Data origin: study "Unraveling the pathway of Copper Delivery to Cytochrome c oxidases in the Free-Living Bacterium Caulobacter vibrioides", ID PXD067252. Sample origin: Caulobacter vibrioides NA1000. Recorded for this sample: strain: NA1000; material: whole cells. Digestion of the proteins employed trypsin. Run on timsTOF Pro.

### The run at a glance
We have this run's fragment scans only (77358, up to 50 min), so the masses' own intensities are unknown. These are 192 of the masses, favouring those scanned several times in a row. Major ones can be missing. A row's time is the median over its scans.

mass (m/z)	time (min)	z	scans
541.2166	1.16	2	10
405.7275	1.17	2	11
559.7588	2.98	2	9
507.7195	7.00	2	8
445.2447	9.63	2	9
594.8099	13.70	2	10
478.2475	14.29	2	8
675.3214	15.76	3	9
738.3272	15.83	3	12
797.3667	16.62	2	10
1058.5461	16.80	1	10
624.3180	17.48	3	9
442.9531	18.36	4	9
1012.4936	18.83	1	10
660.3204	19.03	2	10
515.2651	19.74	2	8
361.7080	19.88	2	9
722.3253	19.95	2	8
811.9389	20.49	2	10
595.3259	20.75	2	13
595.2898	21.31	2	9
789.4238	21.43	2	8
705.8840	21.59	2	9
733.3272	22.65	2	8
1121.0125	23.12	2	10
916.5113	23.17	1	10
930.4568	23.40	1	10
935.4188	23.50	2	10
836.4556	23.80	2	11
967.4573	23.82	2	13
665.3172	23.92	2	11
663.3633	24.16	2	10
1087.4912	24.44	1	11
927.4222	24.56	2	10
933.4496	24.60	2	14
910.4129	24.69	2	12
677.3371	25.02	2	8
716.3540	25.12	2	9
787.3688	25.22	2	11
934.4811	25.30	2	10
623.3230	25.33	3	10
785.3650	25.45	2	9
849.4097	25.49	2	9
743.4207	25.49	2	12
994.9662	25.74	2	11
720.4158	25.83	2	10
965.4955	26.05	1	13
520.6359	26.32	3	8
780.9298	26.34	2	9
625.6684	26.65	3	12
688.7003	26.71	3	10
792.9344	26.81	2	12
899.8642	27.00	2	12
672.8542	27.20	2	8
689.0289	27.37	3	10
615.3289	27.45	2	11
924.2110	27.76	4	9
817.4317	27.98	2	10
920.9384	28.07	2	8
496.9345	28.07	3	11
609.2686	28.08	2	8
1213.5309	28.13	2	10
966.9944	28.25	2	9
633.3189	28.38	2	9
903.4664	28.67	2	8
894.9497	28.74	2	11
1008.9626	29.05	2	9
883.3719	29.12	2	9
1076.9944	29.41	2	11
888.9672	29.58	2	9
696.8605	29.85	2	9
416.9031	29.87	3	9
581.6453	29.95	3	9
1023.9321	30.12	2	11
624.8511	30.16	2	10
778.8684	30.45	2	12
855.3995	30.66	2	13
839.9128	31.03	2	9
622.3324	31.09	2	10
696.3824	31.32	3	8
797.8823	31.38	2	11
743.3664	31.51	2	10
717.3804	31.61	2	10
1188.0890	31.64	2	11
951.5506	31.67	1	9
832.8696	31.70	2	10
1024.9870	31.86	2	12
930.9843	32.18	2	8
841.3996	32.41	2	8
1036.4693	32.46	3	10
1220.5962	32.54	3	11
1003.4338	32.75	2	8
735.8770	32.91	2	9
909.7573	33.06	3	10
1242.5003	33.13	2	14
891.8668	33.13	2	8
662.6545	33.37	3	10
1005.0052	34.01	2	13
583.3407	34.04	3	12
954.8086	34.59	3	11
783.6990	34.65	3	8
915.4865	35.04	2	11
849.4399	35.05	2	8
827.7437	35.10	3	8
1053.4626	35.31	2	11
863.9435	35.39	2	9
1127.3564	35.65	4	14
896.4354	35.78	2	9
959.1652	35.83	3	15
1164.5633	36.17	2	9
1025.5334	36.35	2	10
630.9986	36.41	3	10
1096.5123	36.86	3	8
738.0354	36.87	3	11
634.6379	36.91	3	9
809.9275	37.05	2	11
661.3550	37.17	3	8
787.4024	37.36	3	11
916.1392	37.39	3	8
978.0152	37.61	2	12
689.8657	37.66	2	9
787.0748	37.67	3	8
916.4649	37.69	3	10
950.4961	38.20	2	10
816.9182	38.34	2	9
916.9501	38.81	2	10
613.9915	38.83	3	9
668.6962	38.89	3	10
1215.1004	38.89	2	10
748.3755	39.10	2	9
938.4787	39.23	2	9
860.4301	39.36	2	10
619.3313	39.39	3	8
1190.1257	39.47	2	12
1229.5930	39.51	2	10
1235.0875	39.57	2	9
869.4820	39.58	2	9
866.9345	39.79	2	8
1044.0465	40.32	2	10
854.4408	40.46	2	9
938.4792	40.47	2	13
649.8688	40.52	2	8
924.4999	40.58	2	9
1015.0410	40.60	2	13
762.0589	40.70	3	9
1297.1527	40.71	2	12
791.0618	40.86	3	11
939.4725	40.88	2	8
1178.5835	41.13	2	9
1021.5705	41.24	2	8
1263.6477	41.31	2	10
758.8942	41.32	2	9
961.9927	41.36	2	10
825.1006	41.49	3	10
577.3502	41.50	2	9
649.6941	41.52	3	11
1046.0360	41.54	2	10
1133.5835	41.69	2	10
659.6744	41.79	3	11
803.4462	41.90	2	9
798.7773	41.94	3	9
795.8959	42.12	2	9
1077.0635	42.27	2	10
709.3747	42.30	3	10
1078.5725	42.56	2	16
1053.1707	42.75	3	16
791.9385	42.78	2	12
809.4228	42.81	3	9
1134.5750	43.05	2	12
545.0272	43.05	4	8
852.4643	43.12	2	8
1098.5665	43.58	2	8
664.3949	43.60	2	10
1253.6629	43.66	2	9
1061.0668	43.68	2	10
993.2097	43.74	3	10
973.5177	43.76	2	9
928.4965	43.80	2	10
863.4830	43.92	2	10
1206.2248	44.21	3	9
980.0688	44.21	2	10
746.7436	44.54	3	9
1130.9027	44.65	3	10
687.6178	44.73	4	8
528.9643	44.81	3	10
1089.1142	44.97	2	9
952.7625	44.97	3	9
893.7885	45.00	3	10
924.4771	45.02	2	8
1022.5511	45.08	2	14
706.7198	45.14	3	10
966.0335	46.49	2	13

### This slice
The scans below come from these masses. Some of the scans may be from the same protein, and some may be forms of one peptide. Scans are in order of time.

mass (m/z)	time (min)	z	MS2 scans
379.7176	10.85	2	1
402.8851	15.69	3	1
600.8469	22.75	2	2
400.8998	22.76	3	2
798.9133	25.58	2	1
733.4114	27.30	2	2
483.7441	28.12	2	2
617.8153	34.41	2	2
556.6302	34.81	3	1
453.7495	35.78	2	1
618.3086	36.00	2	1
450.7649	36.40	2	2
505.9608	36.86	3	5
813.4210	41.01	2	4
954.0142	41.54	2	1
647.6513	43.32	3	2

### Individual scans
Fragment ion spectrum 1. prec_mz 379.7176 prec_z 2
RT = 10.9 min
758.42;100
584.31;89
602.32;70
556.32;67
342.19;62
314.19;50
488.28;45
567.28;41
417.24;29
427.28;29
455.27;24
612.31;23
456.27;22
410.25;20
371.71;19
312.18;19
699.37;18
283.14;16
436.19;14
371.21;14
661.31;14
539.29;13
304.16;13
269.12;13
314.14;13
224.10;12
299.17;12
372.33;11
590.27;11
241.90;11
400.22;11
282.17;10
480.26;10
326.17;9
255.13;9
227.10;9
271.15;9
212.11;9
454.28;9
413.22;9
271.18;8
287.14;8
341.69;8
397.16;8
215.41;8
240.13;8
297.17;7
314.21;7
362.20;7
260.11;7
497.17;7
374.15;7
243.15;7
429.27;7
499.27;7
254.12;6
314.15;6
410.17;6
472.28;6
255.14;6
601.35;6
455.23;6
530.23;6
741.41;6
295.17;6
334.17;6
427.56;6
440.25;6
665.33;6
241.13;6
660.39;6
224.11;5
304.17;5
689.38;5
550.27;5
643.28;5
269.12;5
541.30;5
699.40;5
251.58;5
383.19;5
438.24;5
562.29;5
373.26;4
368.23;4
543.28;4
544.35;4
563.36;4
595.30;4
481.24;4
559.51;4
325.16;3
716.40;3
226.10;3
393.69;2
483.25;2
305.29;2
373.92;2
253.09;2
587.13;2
Fragment ions: no assignments
Ranked matches: not identified

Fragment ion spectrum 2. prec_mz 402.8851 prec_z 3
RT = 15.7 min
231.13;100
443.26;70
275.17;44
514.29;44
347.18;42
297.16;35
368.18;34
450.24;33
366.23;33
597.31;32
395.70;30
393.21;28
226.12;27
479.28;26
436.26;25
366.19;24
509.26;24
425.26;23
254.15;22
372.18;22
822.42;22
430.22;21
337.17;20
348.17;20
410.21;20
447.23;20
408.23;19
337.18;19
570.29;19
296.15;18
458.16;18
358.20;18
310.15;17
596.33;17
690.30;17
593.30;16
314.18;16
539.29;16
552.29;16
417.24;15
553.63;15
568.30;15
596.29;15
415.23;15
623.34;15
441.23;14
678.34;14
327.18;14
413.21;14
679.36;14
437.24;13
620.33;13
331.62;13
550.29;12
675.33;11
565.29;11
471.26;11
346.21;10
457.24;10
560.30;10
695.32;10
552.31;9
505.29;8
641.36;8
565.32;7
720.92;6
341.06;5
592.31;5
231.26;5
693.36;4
Fragment ions: y3 +GAK 275.17 | y4 +A 346.21 | y5 +P 443.26 | y11^2+ 560.30 | b4 410.21 | b5 +W 596.29 | b6^2+ +P 347.18 | b6-H2O 675.33 | a5 568.30
Ranked matches:
* SGKHWPAPAGAK	0.99

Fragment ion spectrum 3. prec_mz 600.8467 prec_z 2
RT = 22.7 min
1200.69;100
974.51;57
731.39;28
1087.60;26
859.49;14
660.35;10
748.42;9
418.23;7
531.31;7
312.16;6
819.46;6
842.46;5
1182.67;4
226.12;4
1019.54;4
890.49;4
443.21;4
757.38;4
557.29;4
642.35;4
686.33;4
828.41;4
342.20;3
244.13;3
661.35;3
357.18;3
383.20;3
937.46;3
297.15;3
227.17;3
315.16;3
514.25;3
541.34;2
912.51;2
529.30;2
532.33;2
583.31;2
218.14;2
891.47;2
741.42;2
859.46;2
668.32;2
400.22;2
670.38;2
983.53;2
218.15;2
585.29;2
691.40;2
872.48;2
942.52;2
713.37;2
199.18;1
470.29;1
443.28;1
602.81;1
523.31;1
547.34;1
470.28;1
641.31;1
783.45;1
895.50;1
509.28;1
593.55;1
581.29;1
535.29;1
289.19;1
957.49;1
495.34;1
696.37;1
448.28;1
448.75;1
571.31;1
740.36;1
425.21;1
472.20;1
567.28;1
Fragment ions: y2 +AK 218.15 | y3 +A 289.19 | y4 +E 418.23 | y5 +L 531.31 | y6 +E 660.35 | y7 +A 731.39 | y8 +K 859.49 | y9 +D 974.51 | y10 +I 1087.60 | b2 +II 227.17 | b3 +D 342.20 | b4 +K 470.29 | b5 +A 541.34 | b6 +E 670.38 | b7 +L 783.45 | b8 +E 912.51 | b9 +A 983.53 | y4-H2O 400.22 | y6-H2O 642.35 | y7-H2O 713.37 | y8-NH3 842.46 | y9-NH3 957.49 | y10-H2O^2+ 535.29 | a2 199.18 | parent 1200.69 | internal-DK 244.13 | internal-DKA 315.16 | internal-AELE 443.21
Ranked matches:
* IIDKAELEAAK	0.99

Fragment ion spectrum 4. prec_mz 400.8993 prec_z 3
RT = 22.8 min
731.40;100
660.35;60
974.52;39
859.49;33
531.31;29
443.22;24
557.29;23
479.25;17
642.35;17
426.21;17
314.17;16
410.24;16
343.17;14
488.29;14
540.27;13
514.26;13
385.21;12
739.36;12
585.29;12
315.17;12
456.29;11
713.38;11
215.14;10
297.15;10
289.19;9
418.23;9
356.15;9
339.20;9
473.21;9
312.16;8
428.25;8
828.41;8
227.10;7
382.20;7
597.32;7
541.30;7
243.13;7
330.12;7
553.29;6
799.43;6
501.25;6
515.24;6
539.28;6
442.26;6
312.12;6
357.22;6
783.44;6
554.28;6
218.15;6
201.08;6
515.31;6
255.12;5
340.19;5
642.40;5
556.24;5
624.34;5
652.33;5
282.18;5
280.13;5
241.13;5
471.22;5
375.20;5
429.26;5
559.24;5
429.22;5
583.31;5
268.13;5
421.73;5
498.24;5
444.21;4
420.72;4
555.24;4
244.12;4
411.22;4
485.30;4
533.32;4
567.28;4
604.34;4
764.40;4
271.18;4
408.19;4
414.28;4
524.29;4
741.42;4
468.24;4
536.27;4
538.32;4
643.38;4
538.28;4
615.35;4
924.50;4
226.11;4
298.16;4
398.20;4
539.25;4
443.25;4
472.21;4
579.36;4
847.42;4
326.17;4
The same neutral mass as scan 3, at another charge and at about the same time. Recurring here: that scan's y2, y3, y4, y5, y6, y7, y8 and y9.
Fragment ions: y2 +AK 218.15 | y3 +A 289.19 | y4 +E 418.23 | y5 +L 531.31 | y6 +E 660.35 | y7 +A 731.40 | y8 +K 859.49 | y9 +D 974.52 | y6-H2O 642.35 | y7-H2O 713.38 | y8-NH3^2+ 421.73 | y9-NH3^2+ 479.25 | internal-AEL 314.17 | internal-DKA 315.17 | internal-LEAA 385.21 | internal-IDKA 428.25 | internal-KAEL 442.26 | internal-DKAE 444.21
Ranked matches:
* IIDKAELEAAK	0.99

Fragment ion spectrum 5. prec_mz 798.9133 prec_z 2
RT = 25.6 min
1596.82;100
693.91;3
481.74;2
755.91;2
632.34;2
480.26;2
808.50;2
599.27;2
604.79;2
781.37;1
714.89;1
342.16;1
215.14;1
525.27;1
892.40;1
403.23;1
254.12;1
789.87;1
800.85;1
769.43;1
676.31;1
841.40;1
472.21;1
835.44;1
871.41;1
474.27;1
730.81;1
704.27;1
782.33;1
Fragment ions: y4-NH3 480.26 | parent 1596.82
Ranked matches:
* MRDTAESVIPPQPR	0.60

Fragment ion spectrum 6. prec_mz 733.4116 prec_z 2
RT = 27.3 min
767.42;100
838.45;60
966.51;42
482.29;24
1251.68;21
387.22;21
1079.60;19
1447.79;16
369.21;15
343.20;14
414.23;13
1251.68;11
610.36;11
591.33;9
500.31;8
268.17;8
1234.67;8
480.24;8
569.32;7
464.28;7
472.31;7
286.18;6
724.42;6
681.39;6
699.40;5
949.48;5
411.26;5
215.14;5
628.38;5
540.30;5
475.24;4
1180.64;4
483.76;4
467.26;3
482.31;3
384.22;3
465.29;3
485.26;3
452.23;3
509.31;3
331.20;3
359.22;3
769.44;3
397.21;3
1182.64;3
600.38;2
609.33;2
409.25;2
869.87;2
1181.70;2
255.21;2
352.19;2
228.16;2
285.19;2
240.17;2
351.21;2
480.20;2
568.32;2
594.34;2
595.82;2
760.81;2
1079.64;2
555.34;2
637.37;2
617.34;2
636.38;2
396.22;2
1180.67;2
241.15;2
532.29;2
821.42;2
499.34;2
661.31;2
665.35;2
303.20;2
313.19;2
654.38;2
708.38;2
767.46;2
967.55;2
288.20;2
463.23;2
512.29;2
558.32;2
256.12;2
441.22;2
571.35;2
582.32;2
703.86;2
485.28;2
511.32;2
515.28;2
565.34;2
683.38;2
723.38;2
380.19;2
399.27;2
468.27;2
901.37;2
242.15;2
Fragment ions: y2 +IR 288.20 | y4 +GH 482.29 | y5 +S 569.32 | y7 +PT 767.42 | y7^2+ 384.22 | y8 +A 838.45 | y9 +Q 966.51 | y9^2+ 483.76 | y10 +L 1079.60 | y10^2+ 540.30 | y11 +T 1180.64 | y12 +A 1251.68 | b2 +TI 215.14 | b3 +A 286.18 | b4 +T 387.22 | b5 +L 500.31 | b6 +Q 628.38 | b7 +A 699.40 | y8-NH3 821.42 | y9-NH3 949.48 | y9-NH3^2+ 475.24 | y11-NH3^2+ 582.32 | y12-NH3 1234.67 | y12-H2O^2+ 617.34 | b3-H2O 268.17 | b4-H2O 369.21 | b6-H2O 610.36 | b7-H2O 681.39 | a5 472.31 | internal-LQ 242.15 | internal-TLQ 343.20 | internal-ATLQ 414.23
Ranked matches:
* TIATLQAPTSGHIR	0.99

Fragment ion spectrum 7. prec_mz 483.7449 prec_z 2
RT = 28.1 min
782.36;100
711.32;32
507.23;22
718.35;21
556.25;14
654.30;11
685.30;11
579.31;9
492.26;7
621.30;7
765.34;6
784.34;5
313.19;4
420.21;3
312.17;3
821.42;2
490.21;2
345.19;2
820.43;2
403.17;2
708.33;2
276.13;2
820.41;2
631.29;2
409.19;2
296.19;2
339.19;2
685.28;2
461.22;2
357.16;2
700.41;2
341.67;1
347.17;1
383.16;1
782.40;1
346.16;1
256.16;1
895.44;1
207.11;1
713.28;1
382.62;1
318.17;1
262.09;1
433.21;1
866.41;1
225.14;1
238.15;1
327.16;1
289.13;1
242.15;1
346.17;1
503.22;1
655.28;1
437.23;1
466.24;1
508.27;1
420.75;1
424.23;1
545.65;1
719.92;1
Fragment ions: y5 507.23 | y6 +F 654.30 | y7 +G 711.32 | y8 +A 782.36 | y9 +I 895.44 | b3 +AIA 256.16 | b4 +G 313.19 | y3-NH3 346.16 | y4-NH3 403.17 | b3-H2O 238.15 | internal-AGF 276.13
Ranked matches:
* AIAGFSGGMR	0.99

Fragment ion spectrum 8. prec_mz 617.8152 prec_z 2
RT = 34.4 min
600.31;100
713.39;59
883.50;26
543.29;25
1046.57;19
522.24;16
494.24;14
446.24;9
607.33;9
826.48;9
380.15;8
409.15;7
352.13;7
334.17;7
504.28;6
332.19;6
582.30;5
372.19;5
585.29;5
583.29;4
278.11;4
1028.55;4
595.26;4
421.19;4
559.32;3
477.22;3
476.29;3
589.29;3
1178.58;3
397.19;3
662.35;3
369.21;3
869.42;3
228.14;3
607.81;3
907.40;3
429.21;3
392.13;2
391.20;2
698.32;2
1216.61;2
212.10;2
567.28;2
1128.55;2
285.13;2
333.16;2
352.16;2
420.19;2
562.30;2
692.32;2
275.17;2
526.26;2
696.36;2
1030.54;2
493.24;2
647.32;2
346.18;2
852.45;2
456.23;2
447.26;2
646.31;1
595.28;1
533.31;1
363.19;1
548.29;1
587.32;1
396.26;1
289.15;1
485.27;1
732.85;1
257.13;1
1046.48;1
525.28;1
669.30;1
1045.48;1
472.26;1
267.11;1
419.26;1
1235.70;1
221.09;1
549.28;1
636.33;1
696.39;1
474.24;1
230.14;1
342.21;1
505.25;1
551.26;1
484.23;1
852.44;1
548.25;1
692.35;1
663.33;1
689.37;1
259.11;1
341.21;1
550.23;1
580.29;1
Fragment ions: y3 +AGK 275.17 | y4 +G 332.19 | y5 +N 446.24 | y6 +P 543.29 | y7 +G 600.31 | y8 +L 713.39 | y9 +L 826.48 | y10 +G 883.50 | y11 +Y 1046.57 | b3 +GMY 352.13 | b4 +G 409.15 | b5 +L 522.24 | b7 +LG 692.35 | y5-NH3 429.21 | y6-NH3 526.26 | y7-NH3 583.29 | y8-NH3 696.36 | a5 494.24 | internal-PN 212.10 | internal-YG 221.09 | internal-YGL 334.17 | internal-PNGAG 397.19 | internal-YGLL 447.26
Ranked matches:
* GMYGLLGPNGAGK	0.99

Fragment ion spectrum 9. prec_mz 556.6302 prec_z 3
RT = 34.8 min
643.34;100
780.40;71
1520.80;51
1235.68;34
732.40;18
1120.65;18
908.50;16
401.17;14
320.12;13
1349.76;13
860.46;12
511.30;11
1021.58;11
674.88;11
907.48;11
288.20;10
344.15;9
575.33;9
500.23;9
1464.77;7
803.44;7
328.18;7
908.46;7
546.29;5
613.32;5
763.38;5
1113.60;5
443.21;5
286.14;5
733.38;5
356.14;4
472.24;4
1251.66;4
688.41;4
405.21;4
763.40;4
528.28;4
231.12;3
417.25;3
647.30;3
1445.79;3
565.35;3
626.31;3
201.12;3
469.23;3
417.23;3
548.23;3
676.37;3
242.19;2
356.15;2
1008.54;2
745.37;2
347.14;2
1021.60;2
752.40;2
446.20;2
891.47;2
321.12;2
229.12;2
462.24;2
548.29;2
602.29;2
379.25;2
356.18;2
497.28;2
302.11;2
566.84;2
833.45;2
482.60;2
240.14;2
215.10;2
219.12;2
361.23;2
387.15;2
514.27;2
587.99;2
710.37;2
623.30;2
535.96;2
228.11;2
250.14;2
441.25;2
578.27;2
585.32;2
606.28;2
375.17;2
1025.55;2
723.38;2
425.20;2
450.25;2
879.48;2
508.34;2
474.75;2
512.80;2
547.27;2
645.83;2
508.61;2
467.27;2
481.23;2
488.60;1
Fragment ions: y2 +LR 288.20 | y3 +E 417.25 | y4 +E 546.29 | y5 +P 643.34 | y6 +H 780.40 | y7 +K 908.50 | y8 +L 1021.58 | y8^2+ 511.30 | y9 +V 1120.65 | y10 +D 1235.68 | y11^2+ +I 674.88 | y12^2+ +D 732.40 | y12^3+ 488.60 | y13 +G 1520.80 | b3 +FGD 320.12 | b5 +ID 548.23 | b6 +V 647.30 | b9 +LKH 1025.55 | b11 +PE 1251.66 | y4-H2O 528.28 | y5-NH3 626.31 | y6-NH3 763.38 | y7-NH3 891.47 | y12-H2O 1445.79 | y12-H2O^2+ 723.38 | y13-NH3^2+ 752.40 | b3-H2O 302.11 | internal-DV 215.10 | internal-DI 229.12 | internal-LK 242.19 | internal-GDI 286.14 | internal-IDV 328.18 | internal-PEE 356.14 | internal-LKH 379.25 | internal-GDID 401.17 | internal-DIDV 443.21 | internal-PEEL 469.23
Ranked matches:
* FGDIDVLKHPEELR	0.99

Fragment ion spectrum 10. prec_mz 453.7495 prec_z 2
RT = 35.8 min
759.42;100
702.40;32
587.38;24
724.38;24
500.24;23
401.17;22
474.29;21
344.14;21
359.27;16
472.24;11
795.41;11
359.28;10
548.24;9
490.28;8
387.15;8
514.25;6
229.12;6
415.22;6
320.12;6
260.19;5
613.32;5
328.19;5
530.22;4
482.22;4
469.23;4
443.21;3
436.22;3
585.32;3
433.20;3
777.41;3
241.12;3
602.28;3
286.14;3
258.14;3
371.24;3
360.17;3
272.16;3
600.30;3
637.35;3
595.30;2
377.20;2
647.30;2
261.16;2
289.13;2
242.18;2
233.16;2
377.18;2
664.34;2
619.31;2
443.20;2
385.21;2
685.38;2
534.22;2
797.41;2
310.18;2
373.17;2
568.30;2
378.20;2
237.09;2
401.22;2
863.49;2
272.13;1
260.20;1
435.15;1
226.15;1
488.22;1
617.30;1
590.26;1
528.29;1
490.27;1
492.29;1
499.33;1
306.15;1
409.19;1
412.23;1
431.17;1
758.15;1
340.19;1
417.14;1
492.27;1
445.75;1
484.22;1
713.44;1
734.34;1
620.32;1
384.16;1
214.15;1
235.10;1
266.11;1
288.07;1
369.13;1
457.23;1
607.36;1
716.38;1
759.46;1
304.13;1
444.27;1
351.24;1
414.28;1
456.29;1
Relative to scan 9, this peptide measures about 761.38 Da lighter. Recurring here: that scan's b3, b5 and b6. Moved by the same mass: scan 9's y8 to 260.19 (y2 here), y9 to 359.27 (y3 here), y10 to 474.29 (y4 here), y13 to 759.42 (y7 here).
Fragment ions: y2 +LK 260.19 | y3 +V 359.27 | y4 +D 474.29 | y5 +I 587.38 | y6 +D 702.40 | y7 +G 759.42 | b3 +FGD 320.12 | b4 +I 433.20 | b5 +D 548.24 | b6 +V 647.30 | y6-NH3 685.38 | b5-H2O 530.22 | a6 619.31 | internal-DI 229.12 | internal-GDI 286.14 | internal-IDV 328.19 | internal-DID 344.14 | internal-GDID 401.17 | internal-DIDV 443.21
Ranked matches:
* FGDIDVLK	0.99

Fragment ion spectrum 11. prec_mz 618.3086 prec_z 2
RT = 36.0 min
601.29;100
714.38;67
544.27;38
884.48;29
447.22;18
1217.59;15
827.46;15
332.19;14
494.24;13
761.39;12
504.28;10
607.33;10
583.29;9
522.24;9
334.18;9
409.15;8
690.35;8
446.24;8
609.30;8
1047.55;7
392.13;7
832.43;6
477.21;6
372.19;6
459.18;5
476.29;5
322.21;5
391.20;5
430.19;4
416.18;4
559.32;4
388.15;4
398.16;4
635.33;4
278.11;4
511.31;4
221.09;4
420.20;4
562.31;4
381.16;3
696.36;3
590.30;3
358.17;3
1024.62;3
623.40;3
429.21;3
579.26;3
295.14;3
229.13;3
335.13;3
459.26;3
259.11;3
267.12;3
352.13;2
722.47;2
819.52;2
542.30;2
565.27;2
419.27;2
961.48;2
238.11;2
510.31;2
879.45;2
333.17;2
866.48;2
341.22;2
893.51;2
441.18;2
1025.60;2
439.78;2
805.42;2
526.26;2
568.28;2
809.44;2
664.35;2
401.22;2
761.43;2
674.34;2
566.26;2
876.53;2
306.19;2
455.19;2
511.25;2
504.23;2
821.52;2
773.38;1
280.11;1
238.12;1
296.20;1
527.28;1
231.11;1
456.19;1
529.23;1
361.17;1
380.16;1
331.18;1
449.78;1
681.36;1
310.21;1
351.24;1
Compared with scan 8, this peptide measures about 0.99 Da heavier. Recurring here: that scan's b3, b4, b5 and y4. Moved by the same mass: scan 8's y5 to 447.22, y6 to 544.27, y7 to 601.29, y8 to 714.38, y9 to 827.46.
Fragment ions: y4 332.19 | y5 +N[+0.9840] 447.22 | y6 +P 544.27 | y7 +G 601.29 | y8 +L 714.38 | y9 +L 827.46 | y10 +G 884.48 | y11 +Y 1047.55 | b3 +GMY 352.13 | b4 +G 409.15 | b5 +L 522.24 | b6 +L 635.33 | y5-NH3 430.19 | b5-H2O 504.23 | b7-H2O 674.34 | a4 381.16 | a5 494.24 | a6 607.33 | parent-H2O^2+ 609.30 | internal-YG 221.09 | internal-YGL 334.18 | internal-GLLG 341.22 | internal-PN[+0.9840]GAG 398.16
Ranked matches:
* GMYGLLGPN[+0.9840]GAGK	0.98

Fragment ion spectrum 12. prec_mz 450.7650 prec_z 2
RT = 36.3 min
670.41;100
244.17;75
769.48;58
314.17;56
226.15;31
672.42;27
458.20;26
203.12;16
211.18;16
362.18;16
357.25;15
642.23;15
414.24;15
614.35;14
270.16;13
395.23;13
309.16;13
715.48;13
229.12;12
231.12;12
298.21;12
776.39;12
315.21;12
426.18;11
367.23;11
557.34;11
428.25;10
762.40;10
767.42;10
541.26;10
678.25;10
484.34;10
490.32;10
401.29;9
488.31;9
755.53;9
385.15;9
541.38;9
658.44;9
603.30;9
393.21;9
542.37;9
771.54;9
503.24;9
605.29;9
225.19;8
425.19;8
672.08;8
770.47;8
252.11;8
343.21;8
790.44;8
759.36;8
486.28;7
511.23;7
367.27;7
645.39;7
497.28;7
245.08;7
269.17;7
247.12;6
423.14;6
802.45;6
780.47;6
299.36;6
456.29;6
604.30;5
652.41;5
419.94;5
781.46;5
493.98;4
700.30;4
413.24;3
Fragment ions: y2 +PK 244.17 | y3 +L 357.25 | y5 +LA 541.38 | y6 +E 670.41 | y7 +V 769.48 | b2 +MV 231.12 | y6-H2O 652.41 | a2 203.12 | internal-LAL 298.21 | internal-ELA 314.17 | internal-VELA 413.24
Ranked matches:
* MVELALPK	0.99

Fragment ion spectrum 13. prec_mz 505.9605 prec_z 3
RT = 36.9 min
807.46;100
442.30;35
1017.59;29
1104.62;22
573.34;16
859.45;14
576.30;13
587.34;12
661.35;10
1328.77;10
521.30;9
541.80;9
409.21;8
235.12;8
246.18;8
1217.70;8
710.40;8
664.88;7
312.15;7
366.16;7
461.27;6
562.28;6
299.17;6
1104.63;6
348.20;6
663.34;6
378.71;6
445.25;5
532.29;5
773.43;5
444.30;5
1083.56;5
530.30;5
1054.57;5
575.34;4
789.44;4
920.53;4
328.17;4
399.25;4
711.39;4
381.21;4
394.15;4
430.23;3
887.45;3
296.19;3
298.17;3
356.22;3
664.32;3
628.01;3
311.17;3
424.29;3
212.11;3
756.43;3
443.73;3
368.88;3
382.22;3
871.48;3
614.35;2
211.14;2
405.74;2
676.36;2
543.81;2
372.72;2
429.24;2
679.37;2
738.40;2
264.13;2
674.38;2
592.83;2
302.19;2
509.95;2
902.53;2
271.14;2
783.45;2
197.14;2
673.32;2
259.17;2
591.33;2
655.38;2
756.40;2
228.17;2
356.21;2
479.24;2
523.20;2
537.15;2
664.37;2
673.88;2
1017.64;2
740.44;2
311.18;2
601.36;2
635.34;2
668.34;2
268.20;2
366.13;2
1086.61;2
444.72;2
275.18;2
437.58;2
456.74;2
Fragment ions: y2 +VK 246.18 | y4 +PV 442.30 | y5 +M 573.34 | y6 +H 710.40 | y7 +P 807.46 | y8 +L 920.53 | y9 +P 1017.59 | y10 +S 1104.62 | y11 +I 1217.70 | b3 +AVQ 299.17 | y2-H2O 228.17 | y4-H2O 424.29 | y10-H2O 1086.61 | y10-H2O^2+ 543.81 | y12-H2O^2+ 664.37 | y12-NH3^2+ 664.88 | b8-NH3 789.44 | internal-PL 211.14 | internal-PH 235.12 | internal-MPV 328.17 | internal-LPH 348.20 | internal-LPHM 479.24 | internal-PHMPV 562.28 | internal-PLPHM 576.30 | internal-PHMPVV 661.35
Ranked matches:
* AVQISPLPHMPVVK	0.99

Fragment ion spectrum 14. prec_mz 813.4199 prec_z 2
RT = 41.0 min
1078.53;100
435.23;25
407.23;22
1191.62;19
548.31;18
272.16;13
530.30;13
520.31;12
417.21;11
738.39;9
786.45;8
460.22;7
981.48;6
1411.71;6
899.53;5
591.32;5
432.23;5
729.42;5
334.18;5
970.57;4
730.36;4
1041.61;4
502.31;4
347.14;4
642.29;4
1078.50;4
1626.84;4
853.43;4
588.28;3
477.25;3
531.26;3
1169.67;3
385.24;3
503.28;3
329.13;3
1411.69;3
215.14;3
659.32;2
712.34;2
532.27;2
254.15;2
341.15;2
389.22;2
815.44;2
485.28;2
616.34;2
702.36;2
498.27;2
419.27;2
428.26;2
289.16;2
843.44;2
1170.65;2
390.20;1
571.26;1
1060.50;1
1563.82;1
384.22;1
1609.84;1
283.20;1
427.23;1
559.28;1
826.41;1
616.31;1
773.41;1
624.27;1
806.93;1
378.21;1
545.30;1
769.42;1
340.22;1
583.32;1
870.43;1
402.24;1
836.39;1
Fragment ions: y5 591.32 | y6 +F 738.39 | y7 +D 853.43 | y8 +Q 981.48 | y9 +P 1078.53 | y12 +GYL 1411.71 | b2 +TL 215.14 | b3 +G 272.16 | b4 +Y 435.23 | b5 +L 548.31 | b7 +PQ 773.41 | b11 1191.62 | y7-NH3 836.39 | y9-NH3^2+ 531.26 | b3-H2O 254.15 | b4-H2O 417.21 | b5-H2O 530.30 | b8-H2O 870.43 | a4 407.23 | a5 520.31 | internal-LGY 334.18 | internal-PQD 341.15
Ranked matches:
* TLGYLPQDFGVYPR	0.99

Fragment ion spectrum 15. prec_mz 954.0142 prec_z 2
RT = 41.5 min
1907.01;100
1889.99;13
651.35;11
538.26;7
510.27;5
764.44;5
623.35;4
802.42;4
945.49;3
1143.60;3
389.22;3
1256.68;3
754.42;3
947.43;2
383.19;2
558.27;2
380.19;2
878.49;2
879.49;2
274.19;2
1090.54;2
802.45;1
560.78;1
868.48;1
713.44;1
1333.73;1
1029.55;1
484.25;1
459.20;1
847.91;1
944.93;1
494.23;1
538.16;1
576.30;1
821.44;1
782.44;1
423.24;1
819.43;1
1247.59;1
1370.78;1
Fragment ions: y2 +VR 274.19 | y3 +D 389.22 | y6 +NLW 802.42 | y8 +QV 1029.55 | y9 +N 1143.60 | y10 +L 1256.68 | b5 538.26 | b6 +L 651.35 | b7 +L 764.44 | y4-NH3 558.27 | b4-H2O 383.19 | a5 510.27 | parent-NH3^2+ 945.49 | parent 1907.01 | internal-EHL 380.19
Ranked matches:
* ATVEHLLNQVNLWDVR	0.90

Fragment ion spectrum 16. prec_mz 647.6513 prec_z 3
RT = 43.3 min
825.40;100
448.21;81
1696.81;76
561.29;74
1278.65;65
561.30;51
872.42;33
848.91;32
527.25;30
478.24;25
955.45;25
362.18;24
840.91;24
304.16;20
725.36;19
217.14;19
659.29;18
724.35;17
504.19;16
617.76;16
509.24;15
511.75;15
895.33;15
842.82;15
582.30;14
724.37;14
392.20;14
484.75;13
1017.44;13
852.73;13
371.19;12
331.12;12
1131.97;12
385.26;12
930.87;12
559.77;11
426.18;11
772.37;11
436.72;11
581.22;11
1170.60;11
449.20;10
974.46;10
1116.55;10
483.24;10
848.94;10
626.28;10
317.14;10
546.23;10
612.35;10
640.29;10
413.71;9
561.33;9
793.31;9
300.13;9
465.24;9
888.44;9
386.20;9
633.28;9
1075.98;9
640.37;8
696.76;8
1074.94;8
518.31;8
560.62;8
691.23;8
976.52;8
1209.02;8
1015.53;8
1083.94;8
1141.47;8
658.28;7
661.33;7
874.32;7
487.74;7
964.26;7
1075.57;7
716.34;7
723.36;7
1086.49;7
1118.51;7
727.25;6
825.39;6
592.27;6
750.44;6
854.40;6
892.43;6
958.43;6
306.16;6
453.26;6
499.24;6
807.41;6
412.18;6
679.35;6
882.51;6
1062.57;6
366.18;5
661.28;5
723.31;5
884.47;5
Fragment ions: no assignments
Ranked matches: unidentified

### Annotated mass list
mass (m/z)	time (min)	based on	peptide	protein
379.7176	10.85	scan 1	not assigned	-
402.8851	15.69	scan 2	SGKHWPAPAGAK	Succinate dehydrogenase iron-sulfur subunit (A0A0H3CC40)
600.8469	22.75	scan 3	IIDKAELEAAK	ABC transporter ATP-binding protein (A0A0H3CDR3)
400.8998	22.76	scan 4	IIDKAELEAAK	ABC transporter ATP-binding protein (A0A0H3CDR3)
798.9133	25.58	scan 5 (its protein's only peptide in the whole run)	MRDTAESVIPPQPR (uncertain)	Transport permease protein (A0A0H3C8S9), if the peptide is right (rests on one peptide)
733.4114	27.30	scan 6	TIATLQAPTSGHIR	ABC transporter ATP-binding protein (A0A0H3CDR3)
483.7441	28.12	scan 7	AIAGFSGGMR	ABC transporter ATP-binding protein (A0A0H3CDR3)
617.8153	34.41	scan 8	GMYGLLGPNGAGK	ABC transporter ATP-binding protein (A0A0H3CDR3)
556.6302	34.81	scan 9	FGDIDVLKHPEELR	ABC transporter ATP-binding protein (A0A0H3CDR3)
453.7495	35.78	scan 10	FGDIDVLK	ABC transporter ATP-binding protein (A0A0H3CDR3)
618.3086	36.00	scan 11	GMYGLLGPN[+0.9840]GAGK	ABC transporter ATP-binding protein (A0A0H3CDR3)
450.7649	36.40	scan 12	MVELALPK	Succinate dehydrogenase iron-sulfur subunit (A0A0H3CC40)
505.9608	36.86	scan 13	AVQISPLPHMPVVK	Succinate dehydrogenase iron-sulfur subunit (A0A0H3CC40)
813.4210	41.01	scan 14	TLGYLPQDFGVYPR	ABC transporter ATP-binding protein (A0A0H3CDR3)
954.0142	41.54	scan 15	ATVEHLLNQVNLWDVR	ABC transporter ATP-binding protein (A0A0H3CDR3)
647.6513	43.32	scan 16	not assigned	-

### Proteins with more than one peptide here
- Scans 2, 12 and 13: 3 peptides of Succinate dehydrogenase iron-sulfur subunit (CCNA_03641, A0A0H3CC40). These scans cover residues 1-8, 14-25 and 111-124 of its 260 residues.
- Scans 3, 4, 6, 7, 8, 9, 10, 11, 14 and 15: 8 peptides of ABC transporter ATP-binding protein (CCNA_03681, A0A0H3CDR3). These scans cover residues 28-40, 46-73, 75-88, 112-127, 130-139 and 231-241 of its 294 residues.